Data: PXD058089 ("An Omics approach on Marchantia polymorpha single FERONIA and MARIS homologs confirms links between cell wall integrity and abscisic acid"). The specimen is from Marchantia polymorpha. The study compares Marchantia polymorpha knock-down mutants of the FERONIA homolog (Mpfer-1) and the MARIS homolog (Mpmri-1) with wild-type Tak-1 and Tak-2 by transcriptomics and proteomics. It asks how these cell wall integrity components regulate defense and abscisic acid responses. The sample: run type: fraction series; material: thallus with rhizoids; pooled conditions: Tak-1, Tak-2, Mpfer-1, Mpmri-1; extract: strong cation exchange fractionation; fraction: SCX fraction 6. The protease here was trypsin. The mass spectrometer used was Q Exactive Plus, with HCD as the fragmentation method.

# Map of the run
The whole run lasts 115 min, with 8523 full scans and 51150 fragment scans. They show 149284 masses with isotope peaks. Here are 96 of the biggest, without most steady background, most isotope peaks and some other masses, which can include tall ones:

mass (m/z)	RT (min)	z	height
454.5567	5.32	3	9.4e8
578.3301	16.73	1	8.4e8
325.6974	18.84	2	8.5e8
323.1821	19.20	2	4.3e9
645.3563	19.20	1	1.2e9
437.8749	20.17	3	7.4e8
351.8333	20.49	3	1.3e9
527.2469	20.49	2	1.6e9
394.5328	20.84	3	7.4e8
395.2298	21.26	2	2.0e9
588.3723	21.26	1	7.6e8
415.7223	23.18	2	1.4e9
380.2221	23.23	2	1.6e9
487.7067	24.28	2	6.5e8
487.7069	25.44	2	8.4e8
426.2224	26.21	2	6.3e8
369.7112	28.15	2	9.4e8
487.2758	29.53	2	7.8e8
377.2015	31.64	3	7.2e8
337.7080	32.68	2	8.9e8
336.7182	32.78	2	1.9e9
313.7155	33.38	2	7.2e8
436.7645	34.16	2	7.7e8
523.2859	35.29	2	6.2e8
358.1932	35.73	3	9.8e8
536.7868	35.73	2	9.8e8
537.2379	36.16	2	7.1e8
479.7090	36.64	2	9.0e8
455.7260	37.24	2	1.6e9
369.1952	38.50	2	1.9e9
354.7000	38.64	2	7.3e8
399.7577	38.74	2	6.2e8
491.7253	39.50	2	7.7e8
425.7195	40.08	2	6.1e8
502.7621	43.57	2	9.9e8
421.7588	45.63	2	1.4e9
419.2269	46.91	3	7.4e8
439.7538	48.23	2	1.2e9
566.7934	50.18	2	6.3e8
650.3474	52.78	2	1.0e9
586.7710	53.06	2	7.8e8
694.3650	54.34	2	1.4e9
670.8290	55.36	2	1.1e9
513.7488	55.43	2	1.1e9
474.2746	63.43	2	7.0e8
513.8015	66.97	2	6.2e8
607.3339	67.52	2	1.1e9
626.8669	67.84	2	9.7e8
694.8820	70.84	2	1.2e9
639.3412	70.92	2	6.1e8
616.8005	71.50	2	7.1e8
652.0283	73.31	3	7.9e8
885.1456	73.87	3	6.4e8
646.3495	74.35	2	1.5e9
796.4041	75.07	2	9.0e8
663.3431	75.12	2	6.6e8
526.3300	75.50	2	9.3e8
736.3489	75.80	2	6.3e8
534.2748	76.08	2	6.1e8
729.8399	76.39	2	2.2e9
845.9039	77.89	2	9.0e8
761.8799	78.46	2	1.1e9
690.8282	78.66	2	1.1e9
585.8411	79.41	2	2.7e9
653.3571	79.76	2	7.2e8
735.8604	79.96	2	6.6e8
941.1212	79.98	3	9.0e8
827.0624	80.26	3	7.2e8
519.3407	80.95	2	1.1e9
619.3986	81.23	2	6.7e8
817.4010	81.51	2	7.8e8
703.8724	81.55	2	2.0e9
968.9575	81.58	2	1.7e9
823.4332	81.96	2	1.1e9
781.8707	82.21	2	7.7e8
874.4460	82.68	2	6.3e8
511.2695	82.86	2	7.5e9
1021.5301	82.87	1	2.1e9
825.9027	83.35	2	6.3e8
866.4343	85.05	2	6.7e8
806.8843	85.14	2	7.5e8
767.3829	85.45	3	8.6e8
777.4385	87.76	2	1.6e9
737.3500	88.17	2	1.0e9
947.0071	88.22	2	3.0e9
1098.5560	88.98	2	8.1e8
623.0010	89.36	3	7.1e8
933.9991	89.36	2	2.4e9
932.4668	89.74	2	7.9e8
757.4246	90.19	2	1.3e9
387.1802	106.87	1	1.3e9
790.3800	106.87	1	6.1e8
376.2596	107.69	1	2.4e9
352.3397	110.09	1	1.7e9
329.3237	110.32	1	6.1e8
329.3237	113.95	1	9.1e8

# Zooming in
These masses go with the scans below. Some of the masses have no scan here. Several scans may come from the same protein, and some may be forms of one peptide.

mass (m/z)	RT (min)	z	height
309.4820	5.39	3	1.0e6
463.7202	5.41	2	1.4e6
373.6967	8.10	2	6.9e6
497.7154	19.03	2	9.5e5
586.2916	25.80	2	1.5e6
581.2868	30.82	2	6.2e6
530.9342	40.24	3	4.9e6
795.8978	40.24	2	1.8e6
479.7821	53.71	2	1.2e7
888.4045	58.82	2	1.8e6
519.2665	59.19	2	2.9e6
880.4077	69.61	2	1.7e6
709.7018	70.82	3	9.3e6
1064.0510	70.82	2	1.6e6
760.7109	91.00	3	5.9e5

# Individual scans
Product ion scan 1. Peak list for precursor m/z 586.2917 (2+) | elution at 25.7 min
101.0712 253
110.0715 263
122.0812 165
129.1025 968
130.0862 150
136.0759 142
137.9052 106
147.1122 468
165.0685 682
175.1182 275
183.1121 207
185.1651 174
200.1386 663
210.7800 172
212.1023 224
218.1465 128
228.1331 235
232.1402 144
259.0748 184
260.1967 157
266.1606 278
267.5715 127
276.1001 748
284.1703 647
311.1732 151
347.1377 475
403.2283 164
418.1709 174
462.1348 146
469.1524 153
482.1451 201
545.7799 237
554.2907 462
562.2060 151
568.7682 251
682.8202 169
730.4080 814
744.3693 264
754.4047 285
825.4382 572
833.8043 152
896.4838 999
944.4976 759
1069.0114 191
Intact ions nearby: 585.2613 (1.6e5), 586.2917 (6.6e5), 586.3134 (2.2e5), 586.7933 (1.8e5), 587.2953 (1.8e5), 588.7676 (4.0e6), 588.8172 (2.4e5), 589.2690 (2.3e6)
Suggested sequence: M(ox)QAAEELVHK
Match probability: 0.99
From: Uncharacterized protein (MARPO_0042s0082, A0A2R6X1T4)
Fragment assignments: {"896.4838": "y8", "129.1025": "y1-H2O", "276.1001": "b2", "284.1703": "y2", "825.4382": "y7", "347.1377": "b3", "147.1122": "y1", "554.2907": "prec-CH4SO++", "754.4047": "y6", "266.1606": "y2-H2O", "110.0715": "H immonium", "101.0712": "Q immonium", "212.1023": "b2-CH4SO", "259.0748": "b2-NH3", "418.1709": "b4", "130.0862": "y1-NH3"}

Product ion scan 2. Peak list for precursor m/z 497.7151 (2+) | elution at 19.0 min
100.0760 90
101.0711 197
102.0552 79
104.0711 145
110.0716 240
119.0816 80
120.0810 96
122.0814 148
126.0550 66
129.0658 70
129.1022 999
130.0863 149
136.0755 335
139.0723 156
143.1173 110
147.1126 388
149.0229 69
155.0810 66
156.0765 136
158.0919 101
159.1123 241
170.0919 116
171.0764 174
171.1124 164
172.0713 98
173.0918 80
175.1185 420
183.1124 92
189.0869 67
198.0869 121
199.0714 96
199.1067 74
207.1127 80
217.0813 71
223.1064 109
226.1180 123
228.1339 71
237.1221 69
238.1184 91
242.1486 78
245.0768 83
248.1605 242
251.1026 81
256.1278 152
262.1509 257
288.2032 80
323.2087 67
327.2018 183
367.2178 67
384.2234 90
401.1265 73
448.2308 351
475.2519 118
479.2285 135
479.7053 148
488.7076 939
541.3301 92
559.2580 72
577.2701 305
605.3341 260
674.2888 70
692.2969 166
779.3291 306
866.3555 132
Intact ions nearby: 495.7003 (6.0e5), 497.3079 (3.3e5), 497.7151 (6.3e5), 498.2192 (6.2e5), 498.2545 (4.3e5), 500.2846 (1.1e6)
Suggested sequence: QSSDEWSR
Match probability: 0.99
From: Uncharacterized protein (MARPO_0042s0082, A0A2R6X1T4)
Fragment assignments: {"488.7076": "prec-H2O++", "175.1185": "y1", "448.2308": "y3", "779.3291": "y6", "577.2701": "y4", "262.1509": "y2", "101.0711": "a1", "692.2969": "y5", "866.3555": "y7", "198.0869": "b2-H2O", "158.0919": "y1-NH3", "199.0714": "b2-NH3", "102.0552": "E immonium", "401.1265": "b4-NH3", "559.2580": "y4-H2O", "674.2888": "y5-H2O"}

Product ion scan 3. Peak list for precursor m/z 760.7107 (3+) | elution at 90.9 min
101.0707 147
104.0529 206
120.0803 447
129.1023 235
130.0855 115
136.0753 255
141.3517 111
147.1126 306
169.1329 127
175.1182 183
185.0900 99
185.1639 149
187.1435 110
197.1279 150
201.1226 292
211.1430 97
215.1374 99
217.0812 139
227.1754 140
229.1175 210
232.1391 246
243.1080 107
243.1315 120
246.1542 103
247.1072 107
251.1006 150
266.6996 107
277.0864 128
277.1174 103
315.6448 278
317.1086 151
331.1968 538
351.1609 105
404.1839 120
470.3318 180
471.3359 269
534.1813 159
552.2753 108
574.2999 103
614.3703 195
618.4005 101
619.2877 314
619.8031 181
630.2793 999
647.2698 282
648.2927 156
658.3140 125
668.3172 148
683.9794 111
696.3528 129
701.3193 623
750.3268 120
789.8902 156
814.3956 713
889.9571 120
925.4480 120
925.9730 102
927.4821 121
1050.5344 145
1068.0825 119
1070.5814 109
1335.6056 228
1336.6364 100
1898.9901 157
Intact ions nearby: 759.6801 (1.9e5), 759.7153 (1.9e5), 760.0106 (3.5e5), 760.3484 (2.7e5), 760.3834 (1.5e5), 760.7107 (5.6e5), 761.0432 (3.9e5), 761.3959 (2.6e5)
Suggested sequence: YTSPAQITSTAMTLIAPEGDGR
Match probability: 0.90
From: Uncharacterized protein (MARPO_0042s0082, A0A2R6X1T4)
Fragment assignments: {"630.2793": "y6", "814.3956": "y8", "701.3193": "y7", "315.6448": "y6++", "136.0753": "Y immonium", "232.1391": "y2", "1335.6056": "b13-H2O", "104.0529": "M immonium", "175.1182": "y1", "648.2927": "b6", "101.0707": "Q immonium", "927.4821": "y9", "404.1839": "y4", "247.1072": "b2-H2O", "351.1609": "y7++"}

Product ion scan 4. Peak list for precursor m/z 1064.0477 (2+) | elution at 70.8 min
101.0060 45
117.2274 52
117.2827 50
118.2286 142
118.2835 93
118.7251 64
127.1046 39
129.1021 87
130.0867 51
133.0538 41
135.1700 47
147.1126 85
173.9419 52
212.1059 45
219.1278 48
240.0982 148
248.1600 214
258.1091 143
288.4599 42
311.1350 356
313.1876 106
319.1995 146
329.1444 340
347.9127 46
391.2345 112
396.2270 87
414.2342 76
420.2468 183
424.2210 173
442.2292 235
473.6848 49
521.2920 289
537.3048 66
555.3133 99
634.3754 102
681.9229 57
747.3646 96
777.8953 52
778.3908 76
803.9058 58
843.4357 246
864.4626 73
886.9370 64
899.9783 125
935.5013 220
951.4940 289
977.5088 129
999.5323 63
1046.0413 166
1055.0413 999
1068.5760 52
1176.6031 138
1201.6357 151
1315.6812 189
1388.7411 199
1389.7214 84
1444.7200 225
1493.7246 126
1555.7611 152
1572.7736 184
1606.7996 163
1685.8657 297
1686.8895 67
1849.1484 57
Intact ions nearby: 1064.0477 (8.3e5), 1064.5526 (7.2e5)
Suggested sequence: EQAILQENHLSTEITTATK
Match probability: 0.99
From: Uncharacterized protein (MARPO_0042s0082, A0A2R6X1T4)
Fragment assignments: {"1055.0413": "prec-H2O++", "311.1350": "b3-H2O", "329.1444": "b3", "1685.8657": "y15", "951.4940": "y9", "521.2920": "y5", "843.4357": "y15++", "442.2292": "b4", "1444.7200": "y13", "935.5013": "y17++", "248.1600": "y2", "1315.6812": "y12", "1572.7736": "y14", "420.2468": "y4", "424.2210": "b4-H2O", "1606.7996": "b14", "1555.7611": "y14-NH3", "1201.6357": "y11", "240.0982": "b2-H2O", "319.1995": "y3", "258.1091": "b2", "1176.6031": "b10", "1493.7246": "b13", "899.9783": "y16++", "313.1876": "QAI internal", "634.3754": "y6", "555.3133": "b5", "747.3646": "b13++", "129.1021": "y1-H2O", "147.1126": "y1", "414.2342": "a4", "778.3908": "y14-NH3++", "864.4626": "y8", "537.3048": "b5-H2O", "999.5323": "y18++", "803.9058": "b14++", "777.8953": "y14-H2O++", "130.0867": "y1-NH3"}

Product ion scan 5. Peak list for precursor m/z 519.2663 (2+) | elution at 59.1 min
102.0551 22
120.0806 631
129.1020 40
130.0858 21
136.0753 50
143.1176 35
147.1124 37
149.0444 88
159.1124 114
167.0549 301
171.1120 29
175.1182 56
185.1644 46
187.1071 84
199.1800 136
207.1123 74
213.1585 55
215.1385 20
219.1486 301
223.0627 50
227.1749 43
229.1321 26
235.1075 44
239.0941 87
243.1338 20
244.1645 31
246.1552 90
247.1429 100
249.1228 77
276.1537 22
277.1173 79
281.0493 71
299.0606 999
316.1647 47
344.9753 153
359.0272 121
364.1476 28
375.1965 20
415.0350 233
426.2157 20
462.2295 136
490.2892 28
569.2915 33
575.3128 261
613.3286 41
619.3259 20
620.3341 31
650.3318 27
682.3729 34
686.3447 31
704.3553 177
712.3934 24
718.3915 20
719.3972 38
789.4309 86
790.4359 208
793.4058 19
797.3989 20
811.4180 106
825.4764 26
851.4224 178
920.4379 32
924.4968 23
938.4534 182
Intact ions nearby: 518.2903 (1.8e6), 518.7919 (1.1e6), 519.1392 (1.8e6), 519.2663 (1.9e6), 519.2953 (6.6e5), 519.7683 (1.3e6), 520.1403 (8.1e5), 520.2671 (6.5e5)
Suggested sequence: VSFELSEAR
Match probability: 0.99
From: Uncharacterized protein (MARPO_0042s0082, A0A2R6X1T4)
Fragment assignments: {"120.0806": "F immonium", "575.3128": "y5", "938.4534": "y8", "851.4224": "y7", "704.3553": "y6", "462.2295": "y4", "159.1124": "a2", "246.1552": "y2", "187.1071": "b2", "175.1182": "y1", "316.1647": "b3-H2O", "920.4379": "y8-H2O", "686.3447": "y6-H2O", "364.1476": "SFE internal", "102.0551": "E immonium", "426.2157": "y7++", "375.1965": "y3"}

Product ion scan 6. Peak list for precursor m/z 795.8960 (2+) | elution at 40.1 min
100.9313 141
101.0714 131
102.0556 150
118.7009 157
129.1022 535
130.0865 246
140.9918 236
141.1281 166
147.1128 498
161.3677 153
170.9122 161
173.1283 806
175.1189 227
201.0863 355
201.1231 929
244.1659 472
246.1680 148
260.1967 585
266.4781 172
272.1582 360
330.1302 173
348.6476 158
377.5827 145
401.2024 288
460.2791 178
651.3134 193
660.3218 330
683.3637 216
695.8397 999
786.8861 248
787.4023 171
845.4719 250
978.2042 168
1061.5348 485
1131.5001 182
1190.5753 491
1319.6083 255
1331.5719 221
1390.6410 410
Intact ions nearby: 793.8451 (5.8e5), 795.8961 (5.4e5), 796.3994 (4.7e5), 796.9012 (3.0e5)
Suggested sequence: SLAEESEQKEAELK
Match probability: 0.99
From: Uncharacterized protein (MARPO_0042s0082, A0A2R6X1T4)
Fragment assignments: {"695.8397": "y12++", "201.1231": "b2", "173.1283": "a2", "260.1967": "y2", "129.1022": "y1-H2O", "147.1128": "y1", "1190.5753": "y10", "1061.5348": "y9", "244.1659": "a3", "272.1582": "b3", "201.0863": "AE internal", "660.3218": "y11++", "401.2024": "b4", "1319.6083": "y11", "845.4719": "y7", "786.8861": "prec-H2O++", "130.0865": "y1-NH3", "1331.5719": "b12", "651.3134": "y11-H2O++", "1131.5001": "b10", "460.2791": "y4", "330.1302": "AEE internal", "102.0556": "E immonium", "101.0714": "Q immonium"}

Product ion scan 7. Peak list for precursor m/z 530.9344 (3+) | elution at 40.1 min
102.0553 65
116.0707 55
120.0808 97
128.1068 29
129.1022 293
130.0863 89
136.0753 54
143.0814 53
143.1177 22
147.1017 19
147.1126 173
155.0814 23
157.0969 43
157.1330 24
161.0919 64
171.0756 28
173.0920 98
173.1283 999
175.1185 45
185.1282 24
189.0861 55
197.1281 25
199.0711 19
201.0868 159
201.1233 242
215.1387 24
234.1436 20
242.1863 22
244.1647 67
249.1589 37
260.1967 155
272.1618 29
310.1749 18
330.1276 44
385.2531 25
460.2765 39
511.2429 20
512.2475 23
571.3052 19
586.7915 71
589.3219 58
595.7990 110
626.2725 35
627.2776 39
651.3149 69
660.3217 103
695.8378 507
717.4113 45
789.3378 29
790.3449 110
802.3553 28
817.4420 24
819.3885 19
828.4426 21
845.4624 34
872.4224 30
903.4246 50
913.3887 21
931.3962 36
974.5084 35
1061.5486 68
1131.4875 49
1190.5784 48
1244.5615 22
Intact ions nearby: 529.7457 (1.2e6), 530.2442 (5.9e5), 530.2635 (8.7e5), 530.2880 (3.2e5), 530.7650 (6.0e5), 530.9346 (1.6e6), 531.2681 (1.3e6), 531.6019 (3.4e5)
The same neutral mass as scan 6, in a different charge state and at about the same time. Recurring here: that scan's y1, y2, y4, y7, y9, y10, y11++ and y12++.
Suggested sequence: SLAEESEQKEAELK
Match probability: 0.99
From: Uncharacterized protein (MARPO_0042s0082, A0A2R6X1T4)
Fragment assignments: {"173.1283": "a2", "695.8378": "y12++", "129.1022": "y1-H2O", "201.1233": "b2", "147.1126": "y1", "201.0868": "AE internal", "260.1967": "y2", "595.7990": "y10++", "660.3217": "y11++", "173.0920": "AE-CO internal", "130.0863": "y1-NH3", "586.7915": "y10-H2O++", "651.3149": "y11-H2O++", "1061.5486": "y9", "244.1647": "a3", "102.0553": "E immonium", "589.3219": "y5", "1190.5784": "y10", "717.4113": "y6", "330.1276": "AEE internal", "460.2765": "y4", "974.5084": "y8", "845.4624": "y7", "272.1618": "b3", "157.1330": "LA-CO internal", "185.1282": "LA internal", "242.1863": "y2-H2O", "828.4426": "y7-NH3", "571.3052": "y5-H2O"}

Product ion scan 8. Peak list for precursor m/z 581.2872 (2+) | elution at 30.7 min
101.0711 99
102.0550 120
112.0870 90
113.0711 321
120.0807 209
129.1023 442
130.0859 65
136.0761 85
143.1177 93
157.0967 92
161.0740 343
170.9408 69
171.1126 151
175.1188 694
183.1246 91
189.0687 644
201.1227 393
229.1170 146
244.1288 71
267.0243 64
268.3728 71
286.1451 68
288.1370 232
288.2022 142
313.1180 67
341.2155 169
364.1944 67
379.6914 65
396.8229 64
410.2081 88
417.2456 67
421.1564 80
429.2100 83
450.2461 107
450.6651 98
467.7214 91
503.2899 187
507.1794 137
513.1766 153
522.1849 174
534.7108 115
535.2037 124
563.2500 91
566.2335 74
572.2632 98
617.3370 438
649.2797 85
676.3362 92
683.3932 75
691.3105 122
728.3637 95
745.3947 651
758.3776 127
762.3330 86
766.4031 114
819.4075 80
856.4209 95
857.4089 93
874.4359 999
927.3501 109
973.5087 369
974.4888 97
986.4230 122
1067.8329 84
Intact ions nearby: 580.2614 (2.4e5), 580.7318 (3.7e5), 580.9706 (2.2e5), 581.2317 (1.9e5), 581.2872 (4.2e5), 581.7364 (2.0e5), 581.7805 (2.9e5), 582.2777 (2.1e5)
Suggested sequence: GMVEQNSQLR
Match probability: 0.99
From: Uncharacterized protein (MARPO_0042s0082, A0A2R6X1T4)
Fragment assignments: {"874.4359": "y7", "175.1188": "y1", "745.3947": "y6", "189.0687": "b2", "617.3370": "y5", "201.1227": "VE-CO internal", "973.5087": "y8", "161.0740": "a2", "288.1370": "b3", "503.2899": "y4", "229.1170": "VE internal", "288.2022": "y2", "102.0550": "E immonium", "101.0711": "Q immonium", "856.4209": "y7-H2O", "728.3637": "y6-NH3", "857.4089": "y7-NH3", "112.0870": "R-NH3 immonium", "429.2100": "y7-NH3++", "364.1944": "y6-H2O++"}

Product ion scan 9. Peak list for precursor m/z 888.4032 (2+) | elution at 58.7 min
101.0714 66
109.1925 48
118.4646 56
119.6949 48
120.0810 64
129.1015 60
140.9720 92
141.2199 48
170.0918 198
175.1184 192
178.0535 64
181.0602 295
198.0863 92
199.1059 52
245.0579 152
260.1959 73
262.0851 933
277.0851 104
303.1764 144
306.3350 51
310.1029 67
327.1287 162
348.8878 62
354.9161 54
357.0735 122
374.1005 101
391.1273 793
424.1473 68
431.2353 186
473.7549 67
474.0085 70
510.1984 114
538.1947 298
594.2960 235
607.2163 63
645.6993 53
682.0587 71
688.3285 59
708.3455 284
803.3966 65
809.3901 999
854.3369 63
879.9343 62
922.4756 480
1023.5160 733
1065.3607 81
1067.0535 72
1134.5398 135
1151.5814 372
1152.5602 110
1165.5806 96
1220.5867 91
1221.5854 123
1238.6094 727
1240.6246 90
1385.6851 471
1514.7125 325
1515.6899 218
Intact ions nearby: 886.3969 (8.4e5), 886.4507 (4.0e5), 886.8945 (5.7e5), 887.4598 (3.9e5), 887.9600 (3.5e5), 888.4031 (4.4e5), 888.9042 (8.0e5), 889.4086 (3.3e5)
Suggested sequence: NM(ox)EFSQTITNYQQR
Match probability: 0.99
From: Uncharacterized protein (MARPO_0042s0082, A0A2R6X1T4)
Fragment assignments: {"809.3901": "y6", "262.0851": "b2", "391.1273": "b3", "1023.5160": "y8", "1238.6094": "y10", "922.4756": "y7", "1385.6851": "y11", "1151.5814": "y9", "1514.7125": "y12", "538.1947": "b4", "708.3455": "y5", "594.2960": "y4", "175.1184": "y1", "431.2353": "y3", "327.1287": "b3-CH4SO", "245.0579": "b2-NH3", "303.1764": "y2", "1134.5398": "y9-NH3", "1221.5854": "y10-NH3", "510.1984": "a4", "277.0851": "M(ox)E internal", "374.1005": "b3-NH3", "198.0863": "b2-CH4SO", "1220.5867": "y10-H2O", "101.0714": "Q immonium", "120.0810": "F immonium", "607.2163": "b5-H2O", "854.3369": "b7"}

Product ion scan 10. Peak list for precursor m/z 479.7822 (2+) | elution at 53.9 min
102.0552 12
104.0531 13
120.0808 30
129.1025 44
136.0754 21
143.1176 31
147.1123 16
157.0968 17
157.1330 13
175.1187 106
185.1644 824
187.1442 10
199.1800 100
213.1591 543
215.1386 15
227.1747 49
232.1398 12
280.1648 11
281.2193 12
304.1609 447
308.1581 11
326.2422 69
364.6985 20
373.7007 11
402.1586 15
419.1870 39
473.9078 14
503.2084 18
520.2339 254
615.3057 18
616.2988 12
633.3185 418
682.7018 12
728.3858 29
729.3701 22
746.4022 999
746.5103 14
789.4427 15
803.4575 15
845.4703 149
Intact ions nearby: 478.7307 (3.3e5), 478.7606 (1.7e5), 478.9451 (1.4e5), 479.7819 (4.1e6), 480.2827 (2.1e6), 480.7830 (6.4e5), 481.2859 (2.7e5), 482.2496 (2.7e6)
Suggested sequence: IVILTDER
Match probability: 0.99
From: Uncharacterized protein (MARPO_0042s0082, A0A2R6X1T4)
Fragment assignments: {"746.4022": "y6", "185.1644": "a2", "213.1591": "b2", "304.1609": "y2", "633.3185": "y5", "520.2339": "y4", "845.4703": "y7", "175.1187": "y1", "199.1800": "IL-CO internal", "326.2422": "b3", "227.1747": "IL internal", "419.1870": "y3", "728.3858": "y6-H2O", "729.3701": "y6-NH3", "364.6985": "y6-H2O++", "615.3057": "y5-H2O", "503.2084": "y4-NH3", "215.1386": "LT internal", "402.1586": "y3-NH3", "102.0552": "E immonium", "308.1581": "y5-H2O++", "373.7007": "y6++", "187.1442": "LT-CO internal"}

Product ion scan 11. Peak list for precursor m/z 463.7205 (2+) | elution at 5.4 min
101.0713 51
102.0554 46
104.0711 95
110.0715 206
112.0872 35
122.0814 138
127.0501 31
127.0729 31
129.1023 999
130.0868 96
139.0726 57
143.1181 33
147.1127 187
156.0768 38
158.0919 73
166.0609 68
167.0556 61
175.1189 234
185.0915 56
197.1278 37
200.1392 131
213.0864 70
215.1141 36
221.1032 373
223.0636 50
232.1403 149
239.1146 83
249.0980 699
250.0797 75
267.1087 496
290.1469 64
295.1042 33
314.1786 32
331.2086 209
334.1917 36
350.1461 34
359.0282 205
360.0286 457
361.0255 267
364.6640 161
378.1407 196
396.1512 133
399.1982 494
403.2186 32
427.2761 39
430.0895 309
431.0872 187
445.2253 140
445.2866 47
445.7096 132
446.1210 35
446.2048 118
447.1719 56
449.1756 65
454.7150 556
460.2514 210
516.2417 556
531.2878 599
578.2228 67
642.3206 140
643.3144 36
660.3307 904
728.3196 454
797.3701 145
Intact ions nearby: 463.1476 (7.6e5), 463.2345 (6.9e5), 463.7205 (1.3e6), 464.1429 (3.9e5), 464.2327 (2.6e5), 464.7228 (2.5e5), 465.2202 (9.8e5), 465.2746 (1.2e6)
Suggested sequence: EHEAEVGR
Match probability: 0.99
From: Uncharacterized protein (MARPO_0042s0082, A0A2R6X1T4)
Fragment assignments: {"660.3307": "y6", "249.0980": "b2-H2O", "531.2878": "y5", "454.7150": "prec-H2O++", "267.1087": "b2", "399.1982": "y7++", "175.1189": "y1", "460.2514": "y4", "331.2086": "y3", "110.0715": "H immonium", "378.1407": "b3-H2O", "232.1403": "y2", "642.3206": "y6-H2O", "396.1512": "b3", "239.1146": "a2", "158.0919": "y1-NH3", "578.2228": "b5-H2O", "449.1756": "b4-H2O", "102.0554": "a1", "215.1141": "y2-NH3", "112.0872": "R-NH3 immonium", "314.1786": "y3-NH3"}

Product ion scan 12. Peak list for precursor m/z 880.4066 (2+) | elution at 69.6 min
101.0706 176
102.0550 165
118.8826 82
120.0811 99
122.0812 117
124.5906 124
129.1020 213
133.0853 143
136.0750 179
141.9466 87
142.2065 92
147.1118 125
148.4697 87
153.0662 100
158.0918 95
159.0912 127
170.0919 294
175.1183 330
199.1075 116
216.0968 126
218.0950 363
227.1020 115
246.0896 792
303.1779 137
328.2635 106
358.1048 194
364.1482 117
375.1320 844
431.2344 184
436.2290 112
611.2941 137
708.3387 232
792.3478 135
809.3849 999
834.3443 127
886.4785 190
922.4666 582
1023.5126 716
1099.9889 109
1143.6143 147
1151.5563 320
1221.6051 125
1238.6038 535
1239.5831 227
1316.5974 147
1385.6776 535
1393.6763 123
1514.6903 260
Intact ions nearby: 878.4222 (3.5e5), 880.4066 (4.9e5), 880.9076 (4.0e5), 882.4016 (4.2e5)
Relative to scan 9, the neutral mass is about 15.99 Da lighter. Shared peaks include scan 9's y2, y3, y5, y6, y7, y8, y10 and y11. Moved by the same mass: that scan's b2 to 246.0896, b3 to 375.1320.
Suggested sequence: NMEFSQTITNYQQR
Match probability: 0.99
From: Uncharacterized protein (MARPO_0042s0082, A0A2R6X1T4)
Fragment assignments: {"809.3849": "y6", "375.1320": "b3", "246.0896": "b2", "1023.5126": "y8", "922.4666": "y7", "1385.6776": "y11", "1238.6038": "y10", "218.0950": "a2", "175.1183": "y1", "708.3387": "y5", "358.1048": "b3-NH3", "431.2344": "y3", "136.0750": "Y immonium", "101.0706": "Q immonium", "102.0550": "E immonium", "303.1779": "y2", "611.2941": "y10-NH3++", "216.0968": "SQ internal", "364.1482": "EFS internal", "120.0811": "F immonium", "158.0918": "y1-NH3"}

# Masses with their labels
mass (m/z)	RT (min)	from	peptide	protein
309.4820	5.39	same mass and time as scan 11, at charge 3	EHEAEVGR	Uncharacterized protein (A0A2R6X1T4)
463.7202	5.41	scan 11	EHEAEVGR	Uncharacterized protein (A0A2R6X1T4)
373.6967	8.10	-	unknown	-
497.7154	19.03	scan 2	QSSDEWSR	Uncharacterized protein (A0A2R6X1T4)
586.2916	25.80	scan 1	M(ox)QAAEELVHK	Uncharacterized protein (A0A2R6X1T4)
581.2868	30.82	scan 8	GMVEQNSQLR	Uncharacterized protein (A0A2R6X1T4)
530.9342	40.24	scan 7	SLAEESEQKEAELK	Uncharacterized protein (A0A2R6X1T4)
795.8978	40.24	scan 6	SLAEESEQKEAELK	Uncharacterized protein (A0A2R6X1T4)
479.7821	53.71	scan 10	IVILTDER	Uncharacterized protein (A0A2R6X1T4)
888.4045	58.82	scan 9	NM(ox)EFSQTITNYQQR	Uncharacterized protein (A0A2R6X1T4)
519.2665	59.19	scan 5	VSFELSEAR	Uncharacterized protein (A0A2R6X1T4)
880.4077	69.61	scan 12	NMEFSQTITNYQQR	Uncharacterized protein (A0A2R6X1T4)
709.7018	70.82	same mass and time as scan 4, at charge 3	EQAILQENHLSTEITTATK	Uncharacterized protein (A0A2R6X1T4)
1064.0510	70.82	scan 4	EQAILQENHLSTEITTATK	Uncharacterized protein (A0A2R6X1T4)
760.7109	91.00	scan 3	YTSPAQITSTAMTLIAPEGDGR	Uncharacterized protein (A0A2R6X1T4)

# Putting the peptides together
- Scans 1, 2, 3, 4, 5, 6, 7, 8, 9, 10, 11 and 12: 10 peptides of Uncharacterized protein (MARPO_0042s0082, A0A2R6X1T4). These scans cover residues 106-114, 145-152, 161-168, 259-277, 284-291, 568-577, 582-595, 649-670, 750-763 and 771-780 of its 2380 residues.